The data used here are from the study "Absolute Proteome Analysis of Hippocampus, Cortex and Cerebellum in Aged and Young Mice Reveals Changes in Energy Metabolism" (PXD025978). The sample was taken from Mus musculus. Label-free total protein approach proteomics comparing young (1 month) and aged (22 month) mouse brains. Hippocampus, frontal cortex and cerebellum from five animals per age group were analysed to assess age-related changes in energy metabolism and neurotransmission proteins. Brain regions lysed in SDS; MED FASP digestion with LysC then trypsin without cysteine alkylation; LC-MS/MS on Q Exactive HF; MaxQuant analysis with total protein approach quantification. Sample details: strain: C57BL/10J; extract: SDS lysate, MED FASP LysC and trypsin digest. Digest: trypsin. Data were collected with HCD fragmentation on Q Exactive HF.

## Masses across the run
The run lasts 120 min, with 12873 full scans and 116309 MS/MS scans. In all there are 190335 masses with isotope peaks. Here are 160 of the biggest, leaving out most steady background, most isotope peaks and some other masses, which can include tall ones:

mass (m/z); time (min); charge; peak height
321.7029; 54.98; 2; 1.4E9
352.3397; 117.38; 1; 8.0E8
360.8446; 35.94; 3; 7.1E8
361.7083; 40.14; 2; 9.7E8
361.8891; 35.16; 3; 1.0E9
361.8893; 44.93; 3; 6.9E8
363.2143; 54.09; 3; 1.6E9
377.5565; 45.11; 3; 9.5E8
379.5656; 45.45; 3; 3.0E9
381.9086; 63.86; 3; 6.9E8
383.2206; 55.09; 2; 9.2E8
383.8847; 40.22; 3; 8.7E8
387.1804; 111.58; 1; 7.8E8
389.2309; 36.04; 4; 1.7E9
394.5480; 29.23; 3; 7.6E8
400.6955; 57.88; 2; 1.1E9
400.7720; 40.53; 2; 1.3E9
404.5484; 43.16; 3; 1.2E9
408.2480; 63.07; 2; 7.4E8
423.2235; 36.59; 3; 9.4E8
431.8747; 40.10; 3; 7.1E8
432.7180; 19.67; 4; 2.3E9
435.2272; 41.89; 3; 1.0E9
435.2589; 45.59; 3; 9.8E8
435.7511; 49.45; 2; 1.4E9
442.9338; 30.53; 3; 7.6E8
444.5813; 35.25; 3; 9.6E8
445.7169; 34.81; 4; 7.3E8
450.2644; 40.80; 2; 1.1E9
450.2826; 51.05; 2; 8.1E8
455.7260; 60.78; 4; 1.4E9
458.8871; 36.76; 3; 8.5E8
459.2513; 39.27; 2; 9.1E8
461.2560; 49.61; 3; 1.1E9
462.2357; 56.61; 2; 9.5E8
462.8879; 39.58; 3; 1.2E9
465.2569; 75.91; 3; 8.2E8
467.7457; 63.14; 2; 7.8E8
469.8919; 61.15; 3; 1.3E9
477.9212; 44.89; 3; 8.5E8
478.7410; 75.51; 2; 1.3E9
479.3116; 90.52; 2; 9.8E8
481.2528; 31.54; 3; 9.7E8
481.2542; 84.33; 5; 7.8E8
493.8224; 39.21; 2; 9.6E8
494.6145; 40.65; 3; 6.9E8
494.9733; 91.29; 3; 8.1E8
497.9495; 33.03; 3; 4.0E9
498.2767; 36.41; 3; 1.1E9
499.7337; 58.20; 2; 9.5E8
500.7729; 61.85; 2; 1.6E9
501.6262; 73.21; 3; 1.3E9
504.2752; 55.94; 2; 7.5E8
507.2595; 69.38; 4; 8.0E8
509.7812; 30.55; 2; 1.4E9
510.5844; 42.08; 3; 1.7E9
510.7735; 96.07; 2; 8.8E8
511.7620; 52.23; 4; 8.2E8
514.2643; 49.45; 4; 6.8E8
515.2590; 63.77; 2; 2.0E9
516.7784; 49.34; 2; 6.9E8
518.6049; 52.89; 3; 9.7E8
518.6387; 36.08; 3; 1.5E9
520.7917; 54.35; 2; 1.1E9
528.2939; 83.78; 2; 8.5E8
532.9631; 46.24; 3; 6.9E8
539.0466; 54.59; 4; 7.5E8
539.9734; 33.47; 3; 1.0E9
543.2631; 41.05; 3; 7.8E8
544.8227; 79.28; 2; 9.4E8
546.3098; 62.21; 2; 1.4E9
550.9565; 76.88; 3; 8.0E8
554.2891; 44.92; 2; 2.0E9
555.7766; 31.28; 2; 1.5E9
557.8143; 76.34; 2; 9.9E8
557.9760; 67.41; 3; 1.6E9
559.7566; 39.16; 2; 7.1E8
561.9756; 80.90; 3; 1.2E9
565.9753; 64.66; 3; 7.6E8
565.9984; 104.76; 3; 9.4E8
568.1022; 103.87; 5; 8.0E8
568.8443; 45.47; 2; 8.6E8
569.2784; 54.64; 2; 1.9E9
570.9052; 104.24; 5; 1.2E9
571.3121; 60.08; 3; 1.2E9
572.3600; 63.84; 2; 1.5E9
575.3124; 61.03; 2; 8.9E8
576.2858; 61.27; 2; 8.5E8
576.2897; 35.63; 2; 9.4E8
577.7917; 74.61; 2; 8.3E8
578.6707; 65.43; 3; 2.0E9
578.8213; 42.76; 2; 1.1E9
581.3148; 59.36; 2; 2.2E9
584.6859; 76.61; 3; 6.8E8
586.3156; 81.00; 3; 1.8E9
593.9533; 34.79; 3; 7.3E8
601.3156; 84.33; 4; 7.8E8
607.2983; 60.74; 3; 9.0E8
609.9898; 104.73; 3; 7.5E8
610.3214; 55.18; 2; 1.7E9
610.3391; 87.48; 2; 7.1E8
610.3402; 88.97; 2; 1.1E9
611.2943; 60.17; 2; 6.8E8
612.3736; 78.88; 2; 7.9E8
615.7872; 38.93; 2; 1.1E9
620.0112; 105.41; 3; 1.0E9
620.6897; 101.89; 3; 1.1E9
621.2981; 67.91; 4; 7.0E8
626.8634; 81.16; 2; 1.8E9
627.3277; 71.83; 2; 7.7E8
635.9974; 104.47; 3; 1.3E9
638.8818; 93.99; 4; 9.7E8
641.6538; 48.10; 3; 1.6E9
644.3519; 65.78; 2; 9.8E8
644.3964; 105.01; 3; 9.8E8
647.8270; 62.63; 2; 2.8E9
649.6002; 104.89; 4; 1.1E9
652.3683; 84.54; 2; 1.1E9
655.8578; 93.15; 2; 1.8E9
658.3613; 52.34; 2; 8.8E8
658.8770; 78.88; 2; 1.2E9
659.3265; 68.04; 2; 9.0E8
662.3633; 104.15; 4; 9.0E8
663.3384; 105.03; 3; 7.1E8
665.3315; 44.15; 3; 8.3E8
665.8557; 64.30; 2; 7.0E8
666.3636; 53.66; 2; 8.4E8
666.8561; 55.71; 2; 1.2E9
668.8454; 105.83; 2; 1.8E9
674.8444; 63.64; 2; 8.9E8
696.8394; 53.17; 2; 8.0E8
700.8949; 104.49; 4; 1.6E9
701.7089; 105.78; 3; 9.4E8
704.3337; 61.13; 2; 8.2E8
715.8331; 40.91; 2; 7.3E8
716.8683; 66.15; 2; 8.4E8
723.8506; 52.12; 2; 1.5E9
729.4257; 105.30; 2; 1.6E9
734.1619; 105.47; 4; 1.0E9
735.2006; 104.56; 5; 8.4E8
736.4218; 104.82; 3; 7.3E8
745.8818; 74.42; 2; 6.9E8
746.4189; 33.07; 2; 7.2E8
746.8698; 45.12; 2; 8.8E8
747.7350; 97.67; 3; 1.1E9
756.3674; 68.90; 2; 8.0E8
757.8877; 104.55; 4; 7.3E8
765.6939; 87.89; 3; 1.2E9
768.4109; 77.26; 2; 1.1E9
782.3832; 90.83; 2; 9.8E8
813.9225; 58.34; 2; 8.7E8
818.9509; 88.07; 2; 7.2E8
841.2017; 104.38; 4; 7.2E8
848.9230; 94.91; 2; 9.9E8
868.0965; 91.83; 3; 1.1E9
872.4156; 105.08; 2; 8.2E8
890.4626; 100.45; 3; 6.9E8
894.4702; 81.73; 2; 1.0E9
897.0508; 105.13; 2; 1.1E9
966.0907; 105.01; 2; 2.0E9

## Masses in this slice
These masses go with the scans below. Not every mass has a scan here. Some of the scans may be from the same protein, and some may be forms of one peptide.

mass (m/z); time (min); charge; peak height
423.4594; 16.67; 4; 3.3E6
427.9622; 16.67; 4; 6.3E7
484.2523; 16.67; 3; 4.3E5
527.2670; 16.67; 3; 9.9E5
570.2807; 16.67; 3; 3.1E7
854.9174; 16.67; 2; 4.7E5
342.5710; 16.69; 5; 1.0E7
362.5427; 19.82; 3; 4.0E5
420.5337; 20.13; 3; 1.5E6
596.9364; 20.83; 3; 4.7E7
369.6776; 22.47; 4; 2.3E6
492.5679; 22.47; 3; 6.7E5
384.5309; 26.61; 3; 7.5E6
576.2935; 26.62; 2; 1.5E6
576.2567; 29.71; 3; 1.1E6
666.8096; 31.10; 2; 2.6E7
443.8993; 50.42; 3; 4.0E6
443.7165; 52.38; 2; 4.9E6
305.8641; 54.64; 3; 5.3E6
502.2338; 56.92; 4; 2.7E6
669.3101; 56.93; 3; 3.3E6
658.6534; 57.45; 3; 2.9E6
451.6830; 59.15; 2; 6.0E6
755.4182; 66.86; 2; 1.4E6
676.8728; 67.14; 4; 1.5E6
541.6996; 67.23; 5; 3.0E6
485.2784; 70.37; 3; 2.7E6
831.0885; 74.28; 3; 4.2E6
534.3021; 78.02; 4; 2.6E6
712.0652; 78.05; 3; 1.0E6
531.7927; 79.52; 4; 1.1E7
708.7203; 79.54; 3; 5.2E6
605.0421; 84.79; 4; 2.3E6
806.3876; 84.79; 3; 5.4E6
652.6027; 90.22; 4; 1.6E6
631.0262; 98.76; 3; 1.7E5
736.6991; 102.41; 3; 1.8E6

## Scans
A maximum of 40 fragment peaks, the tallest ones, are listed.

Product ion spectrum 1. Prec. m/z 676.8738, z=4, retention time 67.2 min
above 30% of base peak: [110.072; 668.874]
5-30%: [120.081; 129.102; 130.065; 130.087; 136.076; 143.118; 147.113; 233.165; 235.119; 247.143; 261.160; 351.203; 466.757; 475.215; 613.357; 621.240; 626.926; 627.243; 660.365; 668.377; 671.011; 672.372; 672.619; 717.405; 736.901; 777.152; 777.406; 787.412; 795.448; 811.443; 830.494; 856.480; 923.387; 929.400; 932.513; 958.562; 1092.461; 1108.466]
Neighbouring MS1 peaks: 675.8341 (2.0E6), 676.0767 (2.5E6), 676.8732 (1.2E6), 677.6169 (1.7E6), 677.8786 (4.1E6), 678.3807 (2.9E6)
Suggested sequence: HPAQLRTDVLTPAGTTIHGLHALER
ID confidence: probable, 90%
From: Pyrroline-5-carboxylate reductase 3 (Pycr3, Q9DCC4)
Explained peaks:
* 110.072 = imm. H
* 235.119 = b2
* 466.757 = y8²⁺
* 672.372 = p-H2O⁴⁺
* 672.619 = p-NH3⁴⁺
* 736.901 = y14²⁺
* 787.412 = y15²⁺
* 795.448 = y7
* 856.480 = y24³⁺
* 932.513 = y8

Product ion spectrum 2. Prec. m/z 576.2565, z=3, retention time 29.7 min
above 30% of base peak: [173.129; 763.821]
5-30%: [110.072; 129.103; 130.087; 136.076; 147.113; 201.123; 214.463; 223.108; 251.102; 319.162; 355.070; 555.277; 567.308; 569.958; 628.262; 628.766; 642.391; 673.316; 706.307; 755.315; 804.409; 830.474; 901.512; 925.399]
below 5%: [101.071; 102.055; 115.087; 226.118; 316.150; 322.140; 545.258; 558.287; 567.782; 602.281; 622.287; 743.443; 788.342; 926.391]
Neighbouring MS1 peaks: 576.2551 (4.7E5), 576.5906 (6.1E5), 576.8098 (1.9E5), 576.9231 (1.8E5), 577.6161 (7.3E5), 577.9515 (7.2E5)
Suggested sequence: no confident match

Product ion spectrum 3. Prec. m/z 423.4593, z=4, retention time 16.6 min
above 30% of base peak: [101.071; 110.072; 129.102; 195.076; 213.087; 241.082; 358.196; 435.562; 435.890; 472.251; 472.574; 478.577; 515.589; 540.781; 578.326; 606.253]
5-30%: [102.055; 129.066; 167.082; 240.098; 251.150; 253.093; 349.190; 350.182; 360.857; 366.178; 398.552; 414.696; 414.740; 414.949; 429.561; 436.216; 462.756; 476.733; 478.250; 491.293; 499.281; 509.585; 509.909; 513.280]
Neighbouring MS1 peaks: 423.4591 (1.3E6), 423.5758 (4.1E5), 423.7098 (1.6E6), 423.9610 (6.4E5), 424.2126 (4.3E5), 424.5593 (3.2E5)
Suggested sequence: no confident match

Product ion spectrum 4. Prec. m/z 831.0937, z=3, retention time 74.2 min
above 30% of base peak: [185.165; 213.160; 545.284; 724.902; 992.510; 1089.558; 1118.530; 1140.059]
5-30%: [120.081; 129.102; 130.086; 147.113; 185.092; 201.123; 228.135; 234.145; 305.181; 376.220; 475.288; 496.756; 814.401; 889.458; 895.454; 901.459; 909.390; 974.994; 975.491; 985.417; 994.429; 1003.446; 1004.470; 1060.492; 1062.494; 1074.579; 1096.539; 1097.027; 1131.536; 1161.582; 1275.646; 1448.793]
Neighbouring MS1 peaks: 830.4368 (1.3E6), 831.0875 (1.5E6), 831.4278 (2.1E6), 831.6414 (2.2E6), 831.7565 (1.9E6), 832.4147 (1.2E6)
Suggested sequence: VISNEFNSRNLVNDDDAIVAASK
ID confidence: probable, 90%
From: Ubiquitin-protein ligase E3A (Ube3a, O08759)
Explained peaks:
* 120.081 = imm. F
* 129.102 = y1-H2O
* 130.086 = y1-NH3
* 147.113 = y1
* 185.165 = a2
* 201.123 = IS internal
* 213.160 = b2
* 228.135 = NL internal
* 234.145 = y2
* 305.181 = y3
* 376.220 = y4
* 475.288 = y5
* 889.458 = y9
* 901.459 = y17²⁺
* 974.994 = y18²⁺
* 975.491 = y18²⁺ M+1
* 1096.539 = y20²⁺
* 1118.530 = y11
* 1131.536 = y21-NH3²⁺
* 1140.059 = y21²⁺
* 1161.582 = b10

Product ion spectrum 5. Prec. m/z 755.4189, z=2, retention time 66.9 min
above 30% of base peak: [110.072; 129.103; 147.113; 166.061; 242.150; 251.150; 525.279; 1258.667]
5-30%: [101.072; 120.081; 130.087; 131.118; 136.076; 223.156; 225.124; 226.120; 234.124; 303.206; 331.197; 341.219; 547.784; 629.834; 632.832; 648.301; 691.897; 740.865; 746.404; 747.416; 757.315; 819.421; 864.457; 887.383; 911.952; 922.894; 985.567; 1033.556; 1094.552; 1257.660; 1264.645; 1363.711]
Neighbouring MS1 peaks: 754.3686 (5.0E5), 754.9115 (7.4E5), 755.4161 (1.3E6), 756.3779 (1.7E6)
Suggested sequence: GPRVDPLETELGVK
ID confidence: probable, 90%
From: Ubiquitin-protein ligase E3A (Ube3a, O08759)
Explained peaks:
* 129.103 = y1-H2O
* 130.087 = y1-NH3
* 147.113 = y1
* 303.206 = y3
* 525.279 = b5
* 547.784 = b10²⁺
* 632.832 = b12²⁺
* 746.404 = p-H2O²⁺
* 864.457 = b8
* 985.567 = y9
* 1094.552 = b10
* 1264.645 = b12
* 1363.711 = b13

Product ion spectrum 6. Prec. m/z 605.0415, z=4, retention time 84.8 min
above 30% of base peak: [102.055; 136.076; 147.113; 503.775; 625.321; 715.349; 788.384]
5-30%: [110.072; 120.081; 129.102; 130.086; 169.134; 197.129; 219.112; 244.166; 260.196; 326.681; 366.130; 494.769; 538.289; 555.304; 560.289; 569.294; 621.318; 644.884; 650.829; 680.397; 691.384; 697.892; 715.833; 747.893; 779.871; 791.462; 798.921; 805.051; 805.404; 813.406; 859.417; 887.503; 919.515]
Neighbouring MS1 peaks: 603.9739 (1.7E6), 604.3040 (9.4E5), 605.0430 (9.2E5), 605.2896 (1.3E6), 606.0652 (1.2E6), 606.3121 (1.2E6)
Suggested sequence: DVAIRHVQSMYEEAYSDYLK
ID confidence: confident, 99%
From: Tetraspanin-2 (Tspan2, Q922J6)
Explained peaks:
* 102.055 = imm. E
* 110.072 = imm. H
* 129.102 = y1-H2O
* 130.086 = y1-NH3
* 136.076 = imm. Y
* 147.113 = y1
* 260.196 = y2
* 366.130 = YSD internal
* 494.769 = b9-H2O²⁺
* 503.775 = b9²⁺
* 538.289 = y4
* 560.289 = b10-H2O²⁺
* 569.294 = b10²⁺
* 625.321 = y5
* 650.829 = b11²⁺
* 715.349 = b12²⁺
* 779.871 = b13²⁺
* 788.384 = y6
* 791.462 = b7
* 859.417 = y7
* 919.515 = b8

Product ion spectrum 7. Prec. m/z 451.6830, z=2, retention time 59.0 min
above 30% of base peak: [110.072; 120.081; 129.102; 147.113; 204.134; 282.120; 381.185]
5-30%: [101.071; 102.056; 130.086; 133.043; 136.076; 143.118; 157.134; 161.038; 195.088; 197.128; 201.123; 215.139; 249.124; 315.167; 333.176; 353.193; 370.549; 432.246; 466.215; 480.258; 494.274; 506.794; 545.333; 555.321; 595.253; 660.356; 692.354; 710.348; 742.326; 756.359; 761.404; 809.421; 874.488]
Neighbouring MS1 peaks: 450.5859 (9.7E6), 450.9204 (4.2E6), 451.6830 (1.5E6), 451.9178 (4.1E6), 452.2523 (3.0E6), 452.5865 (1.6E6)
Suggested sequence: GCFECCIK
ID confidence: confident, 99%
From: Neuronal membrane glycoprotein M6-a (Gpm6a, P35802) (or a close relative)
Explained peaks:
* 102.056 = imm. E
* 120.081 = imm. F
* 129.102 = y1-H2O
* 130.086 = y1-NH3
* 133.043 = a2
* 147.113 = y1
* 161.038 = b2
* 466.215 = y4
* 595.253 = y5
* 742.326 = y6

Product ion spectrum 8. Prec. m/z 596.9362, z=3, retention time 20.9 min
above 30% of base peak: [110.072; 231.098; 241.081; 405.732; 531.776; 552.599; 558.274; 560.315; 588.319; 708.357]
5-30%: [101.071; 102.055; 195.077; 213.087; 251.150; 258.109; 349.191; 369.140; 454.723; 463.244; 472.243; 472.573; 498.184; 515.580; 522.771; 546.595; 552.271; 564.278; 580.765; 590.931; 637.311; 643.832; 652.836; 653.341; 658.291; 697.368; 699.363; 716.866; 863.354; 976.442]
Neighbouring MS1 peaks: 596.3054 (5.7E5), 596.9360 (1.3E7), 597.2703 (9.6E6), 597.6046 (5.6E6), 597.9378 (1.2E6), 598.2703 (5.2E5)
Suggested sequence: EEQELHDIHSTRS[+79.9663]K
ID confidence: likely, 70%
Not ruled out: EEQELHDIHS[+79.9663]TRSK - unlikely, 15%; EEQELHDIHST[+79.9663]RSK - unlikely, 10%
The site of the modification is ambiguous.
From: Neuronal membrane glycoprotein M6-a (Gpm6a, P35802)
Explained peaks under the best match:
* 101.071 = imm. Q
* 102.055 = a1
* 110.072 = imm. H
* 231.098 = a2
* 241.081 = b2-H2O
* 251.150 = LH internal
* 258.109 = EQ internal
* 349.191 = y6-H3PO4²⁺
* 369.140 = b3-H2O
* 405.732 = y7-H3PO4²⁺
* 454.723 = y7²⁺
* 463.244 = y8-H3PO4²⁺
* 498.184 = b4-H2O
* 531.776 = y9-H3PO4²⁺
* 560.315 = y5-H3PO4
* 564.278 = p-H3PO4³⁺
* 580.765 = y9²⁺
* 588.319 = y10-H3PO4²⁺
* 590.931 = p-H2O³⁺
* 637.311 = y10²⁺
* 652.836 = y11-H3PO4²⁺
* 653.341 = y11-H3PO4²⁺ M+1
* 658.291 = y5
* 697.368 = y6-H3PO4
* 716.866 = y12-H3PO4²⁺
* 863.354 = b7-H2O
* 976.442 = b8-H2O

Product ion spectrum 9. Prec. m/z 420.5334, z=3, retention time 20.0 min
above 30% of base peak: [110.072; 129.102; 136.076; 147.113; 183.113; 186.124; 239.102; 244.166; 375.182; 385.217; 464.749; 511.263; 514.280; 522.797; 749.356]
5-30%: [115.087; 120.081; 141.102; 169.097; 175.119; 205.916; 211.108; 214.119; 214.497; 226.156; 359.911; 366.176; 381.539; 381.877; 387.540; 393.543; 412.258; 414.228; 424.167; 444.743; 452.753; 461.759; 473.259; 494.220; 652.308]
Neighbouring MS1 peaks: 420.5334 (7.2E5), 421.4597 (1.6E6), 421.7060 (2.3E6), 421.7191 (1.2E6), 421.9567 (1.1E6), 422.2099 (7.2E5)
Suggested sequence: no confident match

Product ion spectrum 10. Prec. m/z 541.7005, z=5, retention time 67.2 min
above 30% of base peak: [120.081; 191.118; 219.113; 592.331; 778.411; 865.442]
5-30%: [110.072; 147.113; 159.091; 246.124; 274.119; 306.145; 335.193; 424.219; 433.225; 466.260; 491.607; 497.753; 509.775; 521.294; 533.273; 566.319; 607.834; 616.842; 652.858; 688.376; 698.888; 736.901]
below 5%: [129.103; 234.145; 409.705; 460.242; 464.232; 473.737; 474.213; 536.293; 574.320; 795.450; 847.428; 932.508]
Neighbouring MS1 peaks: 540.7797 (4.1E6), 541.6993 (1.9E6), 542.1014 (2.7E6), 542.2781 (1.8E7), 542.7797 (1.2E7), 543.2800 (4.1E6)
The same neutral mass as scan 1, at another charge and at about the same time. Recurring here: that scan's y7, y8 and y14²⁺.
Suggested sequence: HPAQLRTDVLTPAGTTIHGLHALER
ID confidence: probable, 90%
From: Pyrroline-5-carboxylate reductase 3 (Pycr3, Q9DCC4)
Explained peaks:
* 110.072 = imm. H
* 460.242 = b8²⁺
* 491.607 = y14³⁺
* 509.775 = b9²⁺
* 566.319 = b10²⁺
* 607.834 = b11-H2O²⁺
* 616.842 = b11²⁺
* 652.858 = y12²⁺
* 688.376 = y13²⁺
* 736.901 = y14²⁺
* 795.450 = y7
* 932.508 = y8
Likely co-fragmented peptide: AFSWASVTSK/2 at m/z 542.28, with y1 147.113, b2 219.113, y2 234.145, b3 306.145, y3 335.193, y5 521.294, y6 592.331, y7 778.411, y8 865.442

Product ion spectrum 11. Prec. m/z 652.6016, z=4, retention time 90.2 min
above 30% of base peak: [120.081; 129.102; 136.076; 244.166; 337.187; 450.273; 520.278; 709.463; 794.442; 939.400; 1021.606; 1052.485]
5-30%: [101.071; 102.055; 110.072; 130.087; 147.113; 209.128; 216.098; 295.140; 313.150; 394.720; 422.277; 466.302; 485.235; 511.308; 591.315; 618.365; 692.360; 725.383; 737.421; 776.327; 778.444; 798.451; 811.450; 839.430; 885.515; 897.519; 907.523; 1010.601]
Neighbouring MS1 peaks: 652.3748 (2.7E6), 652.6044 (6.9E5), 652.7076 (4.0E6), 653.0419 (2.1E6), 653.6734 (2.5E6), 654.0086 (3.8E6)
Suggested sequence: VLRVNESVIKPEQEFFTAPFEK
ID confidence: probable, 90%
From: Anoctamin-6 (Ano6, Q6P9J9)
Explained peaks:
* 101.071 = imm. Q
* 102.055 = imm. E
* 120.081 = imm. F
* 129.102 = y1-H2O
* 130.087 = y1-NH3
* 147.113 = y1
* 520.278 = y4
* 591.315 = y5
* 692.360 = y6
* 798.451 = b7
* 811.450 = b14²⁺
* 839.430 = y7
* 897.519 = b8
* 1010.601 = b9

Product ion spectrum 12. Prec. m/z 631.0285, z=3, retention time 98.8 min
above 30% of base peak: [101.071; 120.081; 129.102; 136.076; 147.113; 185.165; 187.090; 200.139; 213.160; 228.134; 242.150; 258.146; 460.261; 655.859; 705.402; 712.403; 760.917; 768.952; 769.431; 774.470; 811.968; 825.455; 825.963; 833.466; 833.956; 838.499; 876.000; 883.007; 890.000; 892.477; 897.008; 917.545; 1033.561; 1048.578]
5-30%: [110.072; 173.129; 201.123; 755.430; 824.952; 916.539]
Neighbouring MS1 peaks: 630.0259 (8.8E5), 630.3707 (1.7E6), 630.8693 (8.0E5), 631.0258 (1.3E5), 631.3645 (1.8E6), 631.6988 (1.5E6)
Suggested sequence: unidentified

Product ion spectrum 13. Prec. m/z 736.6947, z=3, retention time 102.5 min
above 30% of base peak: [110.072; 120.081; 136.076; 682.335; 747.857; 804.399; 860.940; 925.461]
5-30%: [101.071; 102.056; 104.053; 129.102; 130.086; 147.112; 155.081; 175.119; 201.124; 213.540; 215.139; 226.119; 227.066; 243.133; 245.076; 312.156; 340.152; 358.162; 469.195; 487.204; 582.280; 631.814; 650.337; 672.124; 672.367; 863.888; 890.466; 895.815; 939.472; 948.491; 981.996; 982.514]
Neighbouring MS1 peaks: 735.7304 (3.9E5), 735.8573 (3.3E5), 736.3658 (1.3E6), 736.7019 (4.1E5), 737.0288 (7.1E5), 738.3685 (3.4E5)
Suggested sequence: EDLELIMTEMEISRAAAER isolated at M+1
ID confidence: probable, 90%
From: Huntingtin-interacting protein K (Hypk, Q9CR41)
Explained peaks:
* 102.056 = a1
* 104.053 = imm. M
* 175.119 = y1
* 201.124 = IS internal
* 215.139 = LE-CO internal
* 227.066 = b2-H2O
* 243.133 = LE internal
* 245.076 = b2
* 340.152 = b3-H2O
* 358.162 = b3
* 469.195 = b4-H2O
* 487.204 = b4
* 582.280 = b5-H2O
* 631.814 = y11²⁺
* 682.335 = y12²⁺
* 747.857 = y13²⁺
* 804.399 = y14²⁺
* 860.940 = y15²⁺
* 925.461 = y16²⁺
* 981.996 = y17²⁺

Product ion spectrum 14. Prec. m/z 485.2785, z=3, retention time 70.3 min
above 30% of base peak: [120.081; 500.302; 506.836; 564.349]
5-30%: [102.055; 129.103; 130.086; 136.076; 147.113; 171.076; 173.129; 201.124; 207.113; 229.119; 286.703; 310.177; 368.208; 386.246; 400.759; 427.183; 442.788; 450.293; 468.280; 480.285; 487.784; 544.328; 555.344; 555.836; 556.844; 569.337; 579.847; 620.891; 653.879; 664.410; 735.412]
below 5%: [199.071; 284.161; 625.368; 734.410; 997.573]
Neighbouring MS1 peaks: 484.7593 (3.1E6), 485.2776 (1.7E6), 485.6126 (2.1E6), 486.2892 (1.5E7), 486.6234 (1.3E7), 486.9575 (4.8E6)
Suggested sequence: FGINRLVSSGIYK
ID confidence: confident, 99%
From: Anoctamin-6 (Ano6, Q6P9J9)
Explained peaks:
* 120.081 = imm. F
* 129.103 = y1-H2O
* 130.086 = y1-NH3
* 136.076 = imm. Y
* 147.113 = y1
* 284.161 = y5²⁺
* 310.177 = y2
* 368.208 = y7-H2O²⁺
* 480.285 = y4
* 625.368 = y11²⁺
* 653.879 = y12²⁺
* 735.412 = y7-H2O

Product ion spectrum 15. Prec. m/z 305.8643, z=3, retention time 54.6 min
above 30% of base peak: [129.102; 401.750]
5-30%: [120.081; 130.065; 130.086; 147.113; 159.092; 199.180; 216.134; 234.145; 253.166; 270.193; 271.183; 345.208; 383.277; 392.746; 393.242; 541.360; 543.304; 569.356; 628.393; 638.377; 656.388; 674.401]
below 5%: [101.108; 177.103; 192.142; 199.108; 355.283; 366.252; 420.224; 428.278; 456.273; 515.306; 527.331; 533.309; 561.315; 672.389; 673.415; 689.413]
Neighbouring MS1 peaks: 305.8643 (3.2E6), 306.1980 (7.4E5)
Suggested sequence: LIRLWSK
ID confidence: confident, 99%
From: Ubiquitin-protein ligase E3A (Ube3a, O08759)
Explained peaks:
* 101.108 = imm. K
* 129.102 = y1-H2O
* 130.086 = y1-NH3
* 147.113 = y1
* 159.092 = imm. W
* 192.142 = b3²⁺
* 199.180 = a2
* 216.134 = y2-H2O
* 234.145 = y2
* 270.193 = IR internal
* 345.208 = y5²⁺
* 355.283 = a3
* 366.252 = b3-NH3
* 383.277 = b3
* 392.746 = y6-H2O²⁺
* 401.750 = y6²⁺
* 420.224 = y3
* 456.273 = RLW internal
* 533.309 = y4
* 543.304 = RLWS internal
* 569.356 = IRLW internal
* 672.389 = y5-NH3
* 689.413 = y5

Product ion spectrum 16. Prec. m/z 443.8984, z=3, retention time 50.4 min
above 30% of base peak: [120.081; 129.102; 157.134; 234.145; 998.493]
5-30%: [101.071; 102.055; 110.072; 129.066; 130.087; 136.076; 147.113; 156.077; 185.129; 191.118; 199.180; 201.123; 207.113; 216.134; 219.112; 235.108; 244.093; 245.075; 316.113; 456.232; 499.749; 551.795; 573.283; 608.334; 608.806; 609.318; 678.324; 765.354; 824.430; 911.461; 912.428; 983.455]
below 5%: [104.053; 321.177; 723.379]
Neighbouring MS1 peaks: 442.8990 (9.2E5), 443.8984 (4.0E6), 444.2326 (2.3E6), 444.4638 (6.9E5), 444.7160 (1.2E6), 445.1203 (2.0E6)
Suggested sequence: LAFSSTARFDSK
ID confidence: confident, 99%
From: Mitochondrial-processing peptidase subunit alpha (Pmpca, Q9DC61)
Explained peaks:
* 120.081 = imm. F
* 129.102 = y1-H2O
* 130.087 = y1-NH3
* 147.113 = y1
* 157.134 = a2
* 185.129 = b2
* 191.118 = AF-CO internal
* 207.113 = FS-CO internal
* 216.134 = y2-H2O
* 219.112 = AF internal
* 234.145 = y2
* 235.108 = FS internal
* 456.232 = y8²⁺
* 499.749 = y9²⁺
* 573.283 = y10²⁺
* 608.806 = y11²⁺
* 723.379 = y6
* 824.430 = y7
* 911.461 = y8
* 998.493 = y9

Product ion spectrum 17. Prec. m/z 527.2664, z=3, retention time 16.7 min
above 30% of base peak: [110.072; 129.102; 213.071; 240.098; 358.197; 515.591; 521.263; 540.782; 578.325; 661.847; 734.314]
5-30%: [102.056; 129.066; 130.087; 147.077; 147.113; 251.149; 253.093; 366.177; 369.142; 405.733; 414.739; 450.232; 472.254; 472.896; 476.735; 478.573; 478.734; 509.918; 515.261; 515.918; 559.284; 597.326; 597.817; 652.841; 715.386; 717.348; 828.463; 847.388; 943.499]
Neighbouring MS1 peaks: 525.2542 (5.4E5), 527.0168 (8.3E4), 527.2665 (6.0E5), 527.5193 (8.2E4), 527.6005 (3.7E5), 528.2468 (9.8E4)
Suggested sequence: EQELHDIHSTRSK
ID confidence: confident, 99%
From: Neuronal membrane glycoprotein M6-a (Gpm6a, P35802)
Explained peaks:
* 102.056 = a1
* 110.072 = imm. H
* 129.102 = y1-H2O
* 130.087 = y1-NH3
* 147.113 = y1
* 240.098 = b2-H2O
* 251.149 = LH internal
* 253.093 = HD internal
* 358.197 = y6²⁺
* 366.177 = LHD internal
* 369.142 = b3-H2O
* 405.733 = y7-H2O²⁺
* 414.739 = y7²⁺
* 472.254 = y8²⁺
* 521.263 = p-H2O³⁺
* 540.782 = y9²⁺
* 578.325 = y5
* 597.326 = y10²⁺
* 652.841 = y11-H2O²⁺
* 661.847 = y11²⁺
* 715.386 = y6
* 717.348 = b12²⁺
* 734.314 = b6-H2O
* 943.499 = y8

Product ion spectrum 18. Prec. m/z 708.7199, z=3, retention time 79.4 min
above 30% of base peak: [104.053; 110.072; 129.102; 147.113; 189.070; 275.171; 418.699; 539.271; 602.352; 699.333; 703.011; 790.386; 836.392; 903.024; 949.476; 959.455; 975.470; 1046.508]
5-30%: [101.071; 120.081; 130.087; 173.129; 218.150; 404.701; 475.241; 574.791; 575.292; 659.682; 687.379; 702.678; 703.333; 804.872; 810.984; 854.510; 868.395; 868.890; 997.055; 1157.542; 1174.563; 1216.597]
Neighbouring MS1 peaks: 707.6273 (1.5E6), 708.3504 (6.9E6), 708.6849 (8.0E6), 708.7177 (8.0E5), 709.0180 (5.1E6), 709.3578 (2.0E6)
Suggested sequence: MGMPSGLAHRIAAQTLLGTAK
ID confidence: probable, 90%
From: Pyrroline-5-carboxylate reductase 3 (Pycr3, Q9DCC4)
Explained peaks:
* 101.071 = imm. Q
* 104.053 = imm. M
* 110.072 = imm. H
* 129.102 = y1-H2O
* 130.087 = y1-NH3
* 147.113 = y1
* 189.070 = b2
* 218.150 = y2
* 602.352 = y18³⁺
* 810.984 = y16²⁺
* 903.024 = y18²⁺
* 997.055 = y20²⁺

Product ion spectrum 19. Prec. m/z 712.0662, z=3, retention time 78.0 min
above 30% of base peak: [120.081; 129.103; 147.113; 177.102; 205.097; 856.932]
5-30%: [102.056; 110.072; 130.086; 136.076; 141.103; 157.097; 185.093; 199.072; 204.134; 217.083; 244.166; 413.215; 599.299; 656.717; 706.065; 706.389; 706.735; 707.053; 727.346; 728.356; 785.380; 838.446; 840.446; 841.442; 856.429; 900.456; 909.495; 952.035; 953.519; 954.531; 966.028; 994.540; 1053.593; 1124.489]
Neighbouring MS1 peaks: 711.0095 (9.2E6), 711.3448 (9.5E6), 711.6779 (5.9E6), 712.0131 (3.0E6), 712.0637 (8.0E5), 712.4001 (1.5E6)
Suggested sequence: RLFLQFTTGTDRAPVGGLGK
ID confidence: possible, 60%
Not ruled out: something else - possible, 40%
From: Ubiquitin-protein ligase E3A (Ube3a, O08759), if the peptide is right
Explained peaks:
* 120.081 = imm. F
* 129.103 = y1-H2O
* 130.086 = y1-NH3
* 147.113 = y1
* 204.134 = y2
* 706.065 = p-H2O³⁺
* 706.389 = p-NH3³⁺
* 909.495 = b17²⁺
* 966.028 = b18²⁺
* 994.540 = b19²⁺

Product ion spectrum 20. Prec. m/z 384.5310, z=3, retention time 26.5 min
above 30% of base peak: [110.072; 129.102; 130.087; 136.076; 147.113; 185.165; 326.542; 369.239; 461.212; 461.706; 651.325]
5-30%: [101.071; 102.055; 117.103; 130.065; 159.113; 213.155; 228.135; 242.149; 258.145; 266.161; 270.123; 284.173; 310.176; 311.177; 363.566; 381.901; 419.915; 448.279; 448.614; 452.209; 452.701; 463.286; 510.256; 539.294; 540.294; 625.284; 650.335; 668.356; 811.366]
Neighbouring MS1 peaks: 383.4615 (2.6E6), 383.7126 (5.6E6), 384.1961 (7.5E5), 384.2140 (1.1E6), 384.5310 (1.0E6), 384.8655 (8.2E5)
Suggested sequence: VIQWCTHHK
ID confidence: confident, 98%
From: S-phase kinase-associated protein 1 (Skp1, Q9WTX5)
Explained peaks:
* 101.071 = imm. Q
* 110.072 = imm. H
* 129.102 = y1-H2O
* 130.087 = y1-NH3
* 147.113 = y1
* 185.165 = a2
* 266.161 = y2-H2O
* 284.173 = y2
* 461.212 = y7-H2O²⁺
* 461.706 = y7-NH3²⁺
* 625.284 = y5
* 811.366 = y6

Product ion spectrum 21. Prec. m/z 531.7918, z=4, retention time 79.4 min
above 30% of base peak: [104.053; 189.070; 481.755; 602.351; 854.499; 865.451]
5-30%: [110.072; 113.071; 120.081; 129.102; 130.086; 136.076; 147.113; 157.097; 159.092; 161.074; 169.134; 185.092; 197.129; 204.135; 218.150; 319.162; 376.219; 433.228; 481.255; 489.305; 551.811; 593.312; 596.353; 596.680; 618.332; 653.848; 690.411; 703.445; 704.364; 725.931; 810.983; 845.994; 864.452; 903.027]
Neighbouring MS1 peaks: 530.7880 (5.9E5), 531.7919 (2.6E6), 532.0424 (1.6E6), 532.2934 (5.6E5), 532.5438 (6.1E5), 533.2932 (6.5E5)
Same neutral mass as scan 18, in a different charge state and at about the same time. Recurring here: scan 18's b2, y1, y2, y16²⁺, y18²⁺ and y18³⁺.
Suggested sequence: MGMPSGLAHRIAAQTLLGTAK
ID confidence: confident, 99%
From: Pyrroline-5-carboxylate reductase 3 (Pycr3, Q9DCC4)
Explained peaks:
* 104.053 = imm. M
* 110.072 = imm. H
* 129.102 = y1-H2O
* 130.086 = y1-NH3
* 147.113 = y1
* 157.097 = PS-CO internal
* 161.074 = a2
* 185.092 = PS internal
* 189.070 = b2
* 218.150 = y2
* 376.219 = y4
* 489.305 = y5
* 602.351 = y18³⁺
* 690.411 = y13²⁺
* 725.931 = y14²⁺
* 810.983 = y16²⁺
* 854.499 = y17²⁺
* 903.027 = y18²⁺

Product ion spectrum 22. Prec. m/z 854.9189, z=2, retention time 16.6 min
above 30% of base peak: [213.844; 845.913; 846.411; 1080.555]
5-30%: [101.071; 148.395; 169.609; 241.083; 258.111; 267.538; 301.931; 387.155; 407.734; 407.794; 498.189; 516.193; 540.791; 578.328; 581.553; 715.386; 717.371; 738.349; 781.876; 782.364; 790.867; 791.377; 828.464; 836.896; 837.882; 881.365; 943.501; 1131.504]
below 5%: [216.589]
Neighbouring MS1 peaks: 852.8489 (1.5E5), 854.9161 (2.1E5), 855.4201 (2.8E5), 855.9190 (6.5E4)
Relative to scan 17, this peptide measures about 129.05 Da heavier. The two peak together, so the shorter may have broken off the longer in the ion source. The peaks in common include that scan's y5, y6, y8 and y9²⁺. Shifted by that mass, divided by the ion's charge: that scan's b12²⁺ to 781.876 (b13²⁺ here).
Suggested sequence: EEQELHDIHSTRSK
ID confidence: confident, 99%
From: Neuronal membrane glycoprotein M6-a (Gpm6a, P35802)
Explained peaks:
* 101.071 = imm. Q
* 241.083 = b2-H2O
* 258.111 = EQ internal
* 387.155 = b3
* 498.189 = b4-H2O
* 516.193 = b4
* 540.791 = y9²⁺
* 578.328 = y5
* 715.386 = y6
* 717.371 = y12-NH3²⁺
* 738.349 = b12²⁺
* 781.876 = b13²⁺
* 828.464 = y7
* 845.913 = p-H2O²⁺
* 846.411 = p-NH3²⁺
* 881.365 = b7
* 943.501 = y8
* 1080.555 = y9
* 1131.504 = b9

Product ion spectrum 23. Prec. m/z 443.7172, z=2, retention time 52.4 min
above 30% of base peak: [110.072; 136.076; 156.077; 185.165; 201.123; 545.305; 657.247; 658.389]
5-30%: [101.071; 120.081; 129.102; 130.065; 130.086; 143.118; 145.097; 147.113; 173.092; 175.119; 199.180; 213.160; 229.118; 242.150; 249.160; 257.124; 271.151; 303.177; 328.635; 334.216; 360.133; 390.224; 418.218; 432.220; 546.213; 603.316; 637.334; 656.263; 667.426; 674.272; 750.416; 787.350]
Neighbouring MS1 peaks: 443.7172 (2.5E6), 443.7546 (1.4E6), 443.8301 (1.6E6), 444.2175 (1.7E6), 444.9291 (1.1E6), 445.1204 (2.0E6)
Suggested sequence: VIQWCTH
ID confidence: confident, 99%
From: S-phase kinase-associated protein 1 (Skp1, Q9WTX5)
Explained peaks:
* 101.071 = imm. Q
* 110.072 = imm. H
* 156.077 = y1
* 185.165 = a2
* 213.160 = b2
* 242.150 = IQ internal
* 257.124 = y2
* 328.635 = y5-H2O²⁺
* 360.133 = y3
* 546.213 = y4
* 656.263 = y5-H2O
* 657.247 = y5-NH3
* 674.272 = y5
* 787.350 = y6

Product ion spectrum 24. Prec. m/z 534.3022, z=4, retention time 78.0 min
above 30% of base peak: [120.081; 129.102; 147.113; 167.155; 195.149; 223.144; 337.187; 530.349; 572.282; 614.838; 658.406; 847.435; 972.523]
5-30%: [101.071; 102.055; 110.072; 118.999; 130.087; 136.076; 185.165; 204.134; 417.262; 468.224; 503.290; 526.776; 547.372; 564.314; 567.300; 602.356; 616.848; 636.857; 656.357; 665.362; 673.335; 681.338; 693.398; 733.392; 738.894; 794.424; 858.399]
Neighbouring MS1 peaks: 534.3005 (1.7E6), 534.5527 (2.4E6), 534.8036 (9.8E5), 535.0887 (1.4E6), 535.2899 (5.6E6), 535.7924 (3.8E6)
Suggested sequence: RLFLQFTTGTDRAPVGGLGK
ID confidence: probable, 90%
From: Ubiquitin-protein ligase E3A (Ube3a, O08759)
Explained peaks:
* 101.071 = imm. Q
* 120.081 = imm. F
* 129.102 = y1-H2O
* 130.087 = y1-NH3
* 147.113 = y1
* 204.134 = y2
* 417.262 = b3
* 530.349 = b4
* 564.314 = y12²⁺
* 614.838 = y13²⁺
* 656.357 = y14-H2O²⁺
* 658.406 = b5
* 665.362 = y14²⁺
* 738.894 = y15²⁺
* 794.424 = b14-NH3²⁺

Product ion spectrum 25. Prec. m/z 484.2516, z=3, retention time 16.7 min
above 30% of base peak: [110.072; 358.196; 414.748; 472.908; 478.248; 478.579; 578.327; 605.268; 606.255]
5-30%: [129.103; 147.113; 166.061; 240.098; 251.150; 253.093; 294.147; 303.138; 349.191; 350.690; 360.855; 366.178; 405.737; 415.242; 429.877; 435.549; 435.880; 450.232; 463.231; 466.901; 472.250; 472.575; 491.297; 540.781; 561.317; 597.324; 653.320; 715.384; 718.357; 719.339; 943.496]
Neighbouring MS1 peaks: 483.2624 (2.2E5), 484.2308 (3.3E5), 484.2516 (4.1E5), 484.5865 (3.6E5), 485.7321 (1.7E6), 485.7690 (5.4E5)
Compared with scan 17, this peptide measures about 129.04 Da lighter. The two peak together, so the shorter may have broken off the longer in the ion source. Recurring here: scan 17's y1, y5, y6, y6²⁺, y8, y8²⁺, y9²⁺ and y10²⁺.
Suggested sequence: QELHDIHSTRSK
ID confidence: confident, 99%
From: Neuronal membrane glycoprotein M6-a (Gpm6a, P35802)
Explained peaks:
* 110.072 = imm. H
* 129.103 = y1-H2O
* 147.113 = y1
* 240.098 = b2-H2O
* 251.150 = LH internal
* 253.093 = HD internal
* 303.138 = b5-H2O²⁺
* 349.191 = y6-H2O²⁺
* 358.196 = y6²⁺
* 360.855 = y9³⁺
* 366.178 = LHD internal
* 405.737 = y7-H2O²⁺
* 472.250 = y8²⁺
* 478.248 = p-H2O³⁺
* 478.579 = p-NH3³⁺
* 491.297 = y4
* 540.781 = y9²⁺
* 578.327 = y5
* 597.324 = y10²⁺
* 605.268 = b5-H2O
* 606.255 = b5-NH3
* 715.384 = y6
* 718.357 = b6-H2O
* 719.339 = b6-NH3
* 943.496 = y8

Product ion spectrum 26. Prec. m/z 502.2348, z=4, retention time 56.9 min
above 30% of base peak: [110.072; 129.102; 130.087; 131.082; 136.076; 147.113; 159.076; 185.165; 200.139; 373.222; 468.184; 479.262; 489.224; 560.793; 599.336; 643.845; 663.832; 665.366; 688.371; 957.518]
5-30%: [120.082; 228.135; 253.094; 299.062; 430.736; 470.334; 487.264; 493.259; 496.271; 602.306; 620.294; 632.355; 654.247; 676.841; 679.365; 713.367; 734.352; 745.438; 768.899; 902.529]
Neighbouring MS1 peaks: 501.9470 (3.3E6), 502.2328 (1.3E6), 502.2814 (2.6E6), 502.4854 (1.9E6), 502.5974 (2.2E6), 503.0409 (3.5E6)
Suggested sequence: HDSGAADLERVTDYAEEK
ID confidence: probable, 90%
From: Huntingtin-interacting protein K (Hypk, Q9CR41)
Explained peaks:
* 110.072 = imm. H
* 129.102 = y1-H2O
* 130.087 = y1-NH3
* 136.076 = imm. Y
* 147.113 = y1
* 253.094 = b2
* 468.184 = b5
* 620.294 = y10²⁺
* 654.247 = b7
* 676.841 = y11²⁺
* 734.352 = y12²⁺

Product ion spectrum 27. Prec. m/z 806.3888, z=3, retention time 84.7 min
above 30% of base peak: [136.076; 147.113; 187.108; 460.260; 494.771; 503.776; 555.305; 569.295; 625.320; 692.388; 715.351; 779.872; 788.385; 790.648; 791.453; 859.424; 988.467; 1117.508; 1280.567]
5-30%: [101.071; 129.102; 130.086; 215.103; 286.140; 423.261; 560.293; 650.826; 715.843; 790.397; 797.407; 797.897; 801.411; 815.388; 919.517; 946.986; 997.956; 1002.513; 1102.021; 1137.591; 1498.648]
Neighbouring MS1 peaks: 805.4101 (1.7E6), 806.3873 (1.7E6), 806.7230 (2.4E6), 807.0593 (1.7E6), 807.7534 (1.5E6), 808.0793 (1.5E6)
The same neutral mass as scan 6, in a different charge state and at about the same time. Recurring here: that scan's b10²⁺, b11²⁺, b12²⁺, b13²⁺, y1, y5, y6 and y7.
Suggested sequence: DVAIRHVQSMYEEAYSDYLK
ID confidence: confident, 99%
From: Tetraspanin-2 (Tspan2, Q922J6)
Explained peaks:
* 101.071 = imm. Q
* 129.102 = y1-H2O
* 130.086 = y1-NH3
* 136.076 = imm. Y
* 147.113 = y1
* 187.108 = a2
* 215.103 = b2
* 286.140 = b3
* 423.261 = y3
* 460.260 = b8²⁺
* 494.771 = b9-H2O²⁺
* 503.776 = b9²⁺
* 560.293 = b10-H2O²⁺
* 569.295 = b10²⁺
* 625.320 = y5
* 650.826 = b11²⁺
* 692.388 = b6
* 715.351 = b12²⁺
* 779.872 = b13²⁺
* 788.385 = y6
* 791.453 = b7
* 815.388 = b14²⁺
* 859.424 = y7
* 919.517 = b8
* 988.467 = y8
* 997.956 = b17²⁺
* 1102.021 = y18²⁺
* 1117.508 = y9
* 1137.591 = b10
* 1280.567 = y10
* 1498.648 = y12

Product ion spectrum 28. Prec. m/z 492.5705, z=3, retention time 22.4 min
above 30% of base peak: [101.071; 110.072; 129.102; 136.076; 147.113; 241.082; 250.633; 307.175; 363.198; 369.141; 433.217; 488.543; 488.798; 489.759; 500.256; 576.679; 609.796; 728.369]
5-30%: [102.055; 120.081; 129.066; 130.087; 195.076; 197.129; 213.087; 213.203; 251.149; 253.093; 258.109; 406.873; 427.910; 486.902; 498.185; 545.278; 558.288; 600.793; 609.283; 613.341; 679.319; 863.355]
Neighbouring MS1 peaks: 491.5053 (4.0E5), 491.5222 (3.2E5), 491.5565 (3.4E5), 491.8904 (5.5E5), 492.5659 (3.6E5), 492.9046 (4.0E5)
Suggested sequence: EEQE[-18.0106]LHDIHSTR
ID confidence: probable, 85%
Not ruled out: something else - unlikely, 15%
From: Neuronal membrane glycoprotein M6-a (Gpm6a, P35802)
Explained peaks:
* 101.071 = imm. Q
* 102.055 = a1
* 110.072 = imm. H
* 241.082 = b2-H2O
* 250.633 = y4²⁺
* 251.149 = LH internal
* 253.093 = HD internal
* 258.109 = EQ internal
* 307.175 = y5²⁺
* 363.198 = y3
* 369.141 = b3-H2O
* 433.217 = y7²⁺
* 489.759 = y8²⁺
* 498.185 = b4
* 500.256 = y4
* 545.278 = y9²⁺
* 600.793 = y10-NH3²⁺
* 613.341 = y5
* 728.369 = y6
* 863.355 = b7

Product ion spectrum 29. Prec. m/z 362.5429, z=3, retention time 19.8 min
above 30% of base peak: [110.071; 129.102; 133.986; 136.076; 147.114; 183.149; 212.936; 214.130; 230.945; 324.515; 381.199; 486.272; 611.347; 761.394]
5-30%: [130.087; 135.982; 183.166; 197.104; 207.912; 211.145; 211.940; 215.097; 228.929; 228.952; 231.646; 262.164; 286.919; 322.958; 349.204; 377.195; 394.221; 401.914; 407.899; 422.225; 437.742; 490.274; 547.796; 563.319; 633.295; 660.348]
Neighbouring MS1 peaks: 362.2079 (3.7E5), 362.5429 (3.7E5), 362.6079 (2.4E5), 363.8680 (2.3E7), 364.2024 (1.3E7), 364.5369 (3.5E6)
Suggested sequence: IPITNENRK isolated at M+1
ID confidence: confident, 99%
From: Ubiquitin-protein ligase E3A (Ube3a, O08759)
Explained peaks:
* 129.102 = y1-H2O
* 130.087 = y1-NH3
* 147.114 = y1
* 183.149 = a2
* 211.145 = b2
* 324.515 = y8³⁺
* 381.199 = y6²⁺
* 437.742 = y7²⁺
* 486.272 = y8²⁺
* 660.348 = y5
* 761.394 = y6

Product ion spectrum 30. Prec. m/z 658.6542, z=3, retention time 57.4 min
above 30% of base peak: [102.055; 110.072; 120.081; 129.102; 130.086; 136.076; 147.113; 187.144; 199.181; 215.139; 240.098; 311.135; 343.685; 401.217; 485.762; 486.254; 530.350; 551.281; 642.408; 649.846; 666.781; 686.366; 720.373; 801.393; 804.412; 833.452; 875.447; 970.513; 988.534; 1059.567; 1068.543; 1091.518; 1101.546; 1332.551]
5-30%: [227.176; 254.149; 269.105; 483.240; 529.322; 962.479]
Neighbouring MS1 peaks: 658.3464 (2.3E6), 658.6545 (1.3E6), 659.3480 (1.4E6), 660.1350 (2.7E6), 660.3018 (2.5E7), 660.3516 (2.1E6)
Suggested sequence: KPGVFIPSCDEDGYYRK
ID confidence: probable, 90%
From: Testican-2 (Spock2, Q9ER58)
Explained peaks:
* 102.055 = imm. E
* 120.081 = imm. F
* 129.102 = y1-H2O
* 130.086 = y1-NH3
* 136.076 = imm. Y
* 147.113 = y1
* 254.149 = PGV internal
* 343.685 = y5²⁺
* 401.217 = PGVF internal
* 529.322 = b5
* 642.408 = b6
* 666.781 = y11²⁺
* 686.366 = y5
* 801.393 = y6
* 1332.551 = y11
Likely co-fragmented peptide: TIMHLMINNTK/2 at m/z 658.35, with b2 215.139, b4 483.240, y6 720.373, y7 833.452, y8 970.513, b9 1068.543

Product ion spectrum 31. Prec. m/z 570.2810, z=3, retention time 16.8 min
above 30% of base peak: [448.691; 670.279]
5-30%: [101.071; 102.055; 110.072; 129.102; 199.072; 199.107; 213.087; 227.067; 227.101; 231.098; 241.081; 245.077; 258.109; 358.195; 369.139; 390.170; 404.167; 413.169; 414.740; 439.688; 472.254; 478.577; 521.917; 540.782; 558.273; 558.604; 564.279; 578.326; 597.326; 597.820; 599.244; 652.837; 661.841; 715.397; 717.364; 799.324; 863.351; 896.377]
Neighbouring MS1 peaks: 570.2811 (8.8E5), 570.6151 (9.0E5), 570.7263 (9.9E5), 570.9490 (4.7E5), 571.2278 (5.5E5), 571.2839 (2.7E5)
Same neutral mass as scan 22, in a different charge state and at about the same time. Shared peaks include that scan's y5, y6 and y9²⁺.
Suggested sequence: EEQELHDIHSTRSK
ID confidence: confident, 99%
From: Neuronal membrane glycoprotein M6-a (Gpm6a, P35802)
Explained peaks:
* 101.071 = imm. Q
* 102.055 = a1
* 110.072 = imm. H
* 129.102 = y1-H2O
* 231.098 = a2
* 241.081 = b2-H2O
* 358.195 = y6²⁺
* 369.139 = b3-H2O
* 414.740 = y7²⁺
* 472.254 = y8²⁺
* 540.782 = y9²⁺
* 564.279 = p-H2O³⁺
* 578.326 = y5
* 597.326 = y10²⁺
* 652.837 = y11-H2O²⁺
* 661.841 = y11²⁺
* 715.397 = y6
* 717.364 = y12-NH3²⁺
* 863.351 = b7-H2O

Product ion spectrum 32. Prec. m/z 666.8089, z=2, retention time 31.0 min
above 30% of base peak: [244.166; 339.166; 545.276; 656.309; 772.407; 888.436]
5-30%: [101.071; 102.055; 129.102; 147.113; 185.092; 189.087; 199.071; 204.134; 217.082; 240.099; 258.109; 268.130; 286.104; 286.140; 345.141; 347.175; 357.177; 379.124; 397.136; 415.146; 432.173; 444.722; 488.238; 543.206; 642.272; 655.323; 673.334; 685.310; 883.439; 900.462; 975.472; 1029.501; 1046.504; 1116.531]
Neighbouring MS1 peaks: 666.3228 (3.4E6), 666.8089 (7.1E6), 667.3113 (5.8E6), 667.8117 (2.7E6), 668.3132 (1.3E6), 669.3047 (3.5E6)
Suggested sequence: ESSEQVQPTCPK
ID confidence: confident, 99%
From: Tetraspanin-2 (Tspan2, Q922J6)
Explained peaks:
* 101.071 = imm. Q
* 102.055 = a1
* 129.102 = y1-H2O
* 147.113 = y1
* 189.087 = a2
* 199.071 = b2-H2O
* 217.082 = b2
* 240.099 = EQ-H2O internal
* 244.166 = y2
* 258.109 = EQ internal
* 286.104 = b3-H2O
* 339.166 = EQV-H2O internal
* 345.141 = SEQ internal
* 347.175 = y3
* 357.177 = EQV internal
* 415.146 = b4-H2O
* 432.173 = SSEQ internal
* 543.206 = b5-H2O
* 545.276 = y5
* 642.272 = b6-H2O
* 655.323 = y6-H2O
* 656.309 = y6-NH3
* 673.334 = y6
* 772.407 = y7
* 883.439 = y8-NH3
* 900.462 = y8
* 1029.501 = y9
* 1116.531 = y10

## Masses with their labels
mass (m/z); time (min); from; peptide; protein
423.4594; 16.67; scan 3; unlabelled; -
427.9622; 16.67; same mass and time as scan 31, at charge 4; EEQELHDIHSTRSK; Gpm6a
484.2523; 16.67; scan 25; QELHDIHSTRSK; Gpm6a
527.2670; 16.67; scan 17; EQELHDIHSTRSK; Gpm6a
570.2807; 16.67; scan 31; EEQELHDIHSTRSK; Gpm6a
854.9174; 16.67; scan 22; EEQELHDIHSTRSK; Gpm6a
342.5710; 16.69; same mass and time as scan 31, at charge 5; EEQELHDIHSTRSK; Gpm6a
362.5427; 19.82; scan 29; IPITNENRK isolated at M+1; Ube3a
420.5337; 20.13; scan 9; unlabelled; -
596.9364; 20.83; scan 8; EEQELHDIHSTRS[+79.9663]K (site uncertain); Gpm6a
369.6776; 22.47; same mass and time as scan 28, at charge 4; EEQE[-18.0106]LHDIHSTR; Gpm6a
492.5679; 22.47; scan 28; EEQE[-18.0106]LHDIHSTR; Gpm6a
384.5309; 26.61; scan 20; VIQWCTHHK; Skp1
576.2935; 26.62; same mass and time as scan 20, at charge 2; VIQWCTHHK; Skp1
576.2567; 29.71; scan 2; unlabelled; -
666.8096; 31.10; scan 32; ESSEQVQPTCPK; Tspan2
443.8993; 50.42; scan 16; LAFSSTARFDSK; Pmpca
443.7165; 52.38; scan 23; VIQWCTH; Skp1
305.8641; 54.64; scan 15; LIRLWSK; Ube3a
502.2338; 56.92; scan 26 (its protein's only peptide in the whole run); HDSGAADLERVTDYAEEK; Hypk (rests on one peptide)
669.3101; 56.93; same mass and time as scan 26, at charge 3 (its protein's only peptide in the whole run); HDSGAADLERVTDYAEEK; Hypk (rests on one peptide)
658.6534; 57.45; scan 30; KPGVFIPSCDEDGYYRK; Spock2
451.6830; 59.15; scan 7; GCFECCIK; Gpm6a (or a close relative)
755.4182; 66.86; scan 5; GPRVDPLETELGVK; Ube3a
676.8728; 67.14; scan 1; HPAQLRTDVLTPAGTTIHGLHALER; Pycr3
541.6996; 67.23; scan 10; HPAQLRTDVLTPAGTTIHGLHALER; Pycr3
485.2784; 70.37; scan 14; FGINRLVSSGIYK; Ano6
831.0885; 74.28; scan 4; VISNEFNSRNLVNDDDAIVAASK; Ube3a
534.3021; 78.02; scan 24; RLFLQFTTGTDRAPVGGLGK; Ube3a
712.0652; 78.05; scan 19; RLFLQFTTGTDRAPVGGLGK (uncertain); Ube3a, if the peptide is right
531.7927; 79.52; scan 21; MGMPSGLAHRIAAQTLLGTAK; Pycr3
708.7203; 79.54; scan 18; MGMPSGLAHRIAAQTLLGTAK; Pycr3
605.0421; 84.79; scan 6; DVAIRHVQSMYEEAYSDYLK; Tspan2
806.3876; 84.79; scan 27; DVAIRHVQSMYEEAYSDYLK; Tspan2
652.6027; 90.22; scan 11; VLRVNESVIKPEQEFFTAPFEK; Ano6
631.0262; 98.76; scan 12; unlabelled; -
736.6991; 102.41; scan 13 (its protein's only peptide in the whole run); EDLELIMTEMEISRAAAER isolated at M+1; Hypk (rests on one peptide)

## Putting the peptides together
- Scans 1, 10, 18 and 21: 2 peptides of Pyrroline-5-carboxylate reductase 3 (Pycr3, Q9DCC4). These scans cover residues 198-218 and 226-250 of its 274 residues.
- Scans 4, 5, 15, 24 and 29: 5 peptides of Ubiquitin-protein ligase E3A (Ube3a, O08759). These scans cover residues 319-325, 346-368, 417-430, 698-706 and 798-817 of its 870 residues. Scan 19 may belong here too.
- Scans 6, 27 and 32: 2 peptides of Tetraspanin-2 (Tspan2, Q922J6). These scans cover residues 114-133 and 155-166 of its 221 residues.
- Scans 7, 8, 17, 22, 25, 28 and 31: 5 peptides of Neuronal membrane glycoprotein M6-a (Gpm6a, P35802). These scans cover residues 13-20 and 258-271 of its 278 residues. 1 of the peptides could also come from a close relative.
- Scans 11 and 14: 2 peptides of Anoctamin-6 (Ano6, Q6P9J9). These scans cover residues 168-189 and 231-243 of its 911 residues.
- Scans 13 and 26: 2 peptides of Huntingtin-interacting protein K (Hypk, Q9CR41). These scans cover residues 28-45 and 85-103 of its 121 residues.
- Scans 20 and 23: 2 peptides of S-phase kinase-associated protein 1 (Skp1, Q9WTX5). These scans cover residues 58-66 of its 163 residues.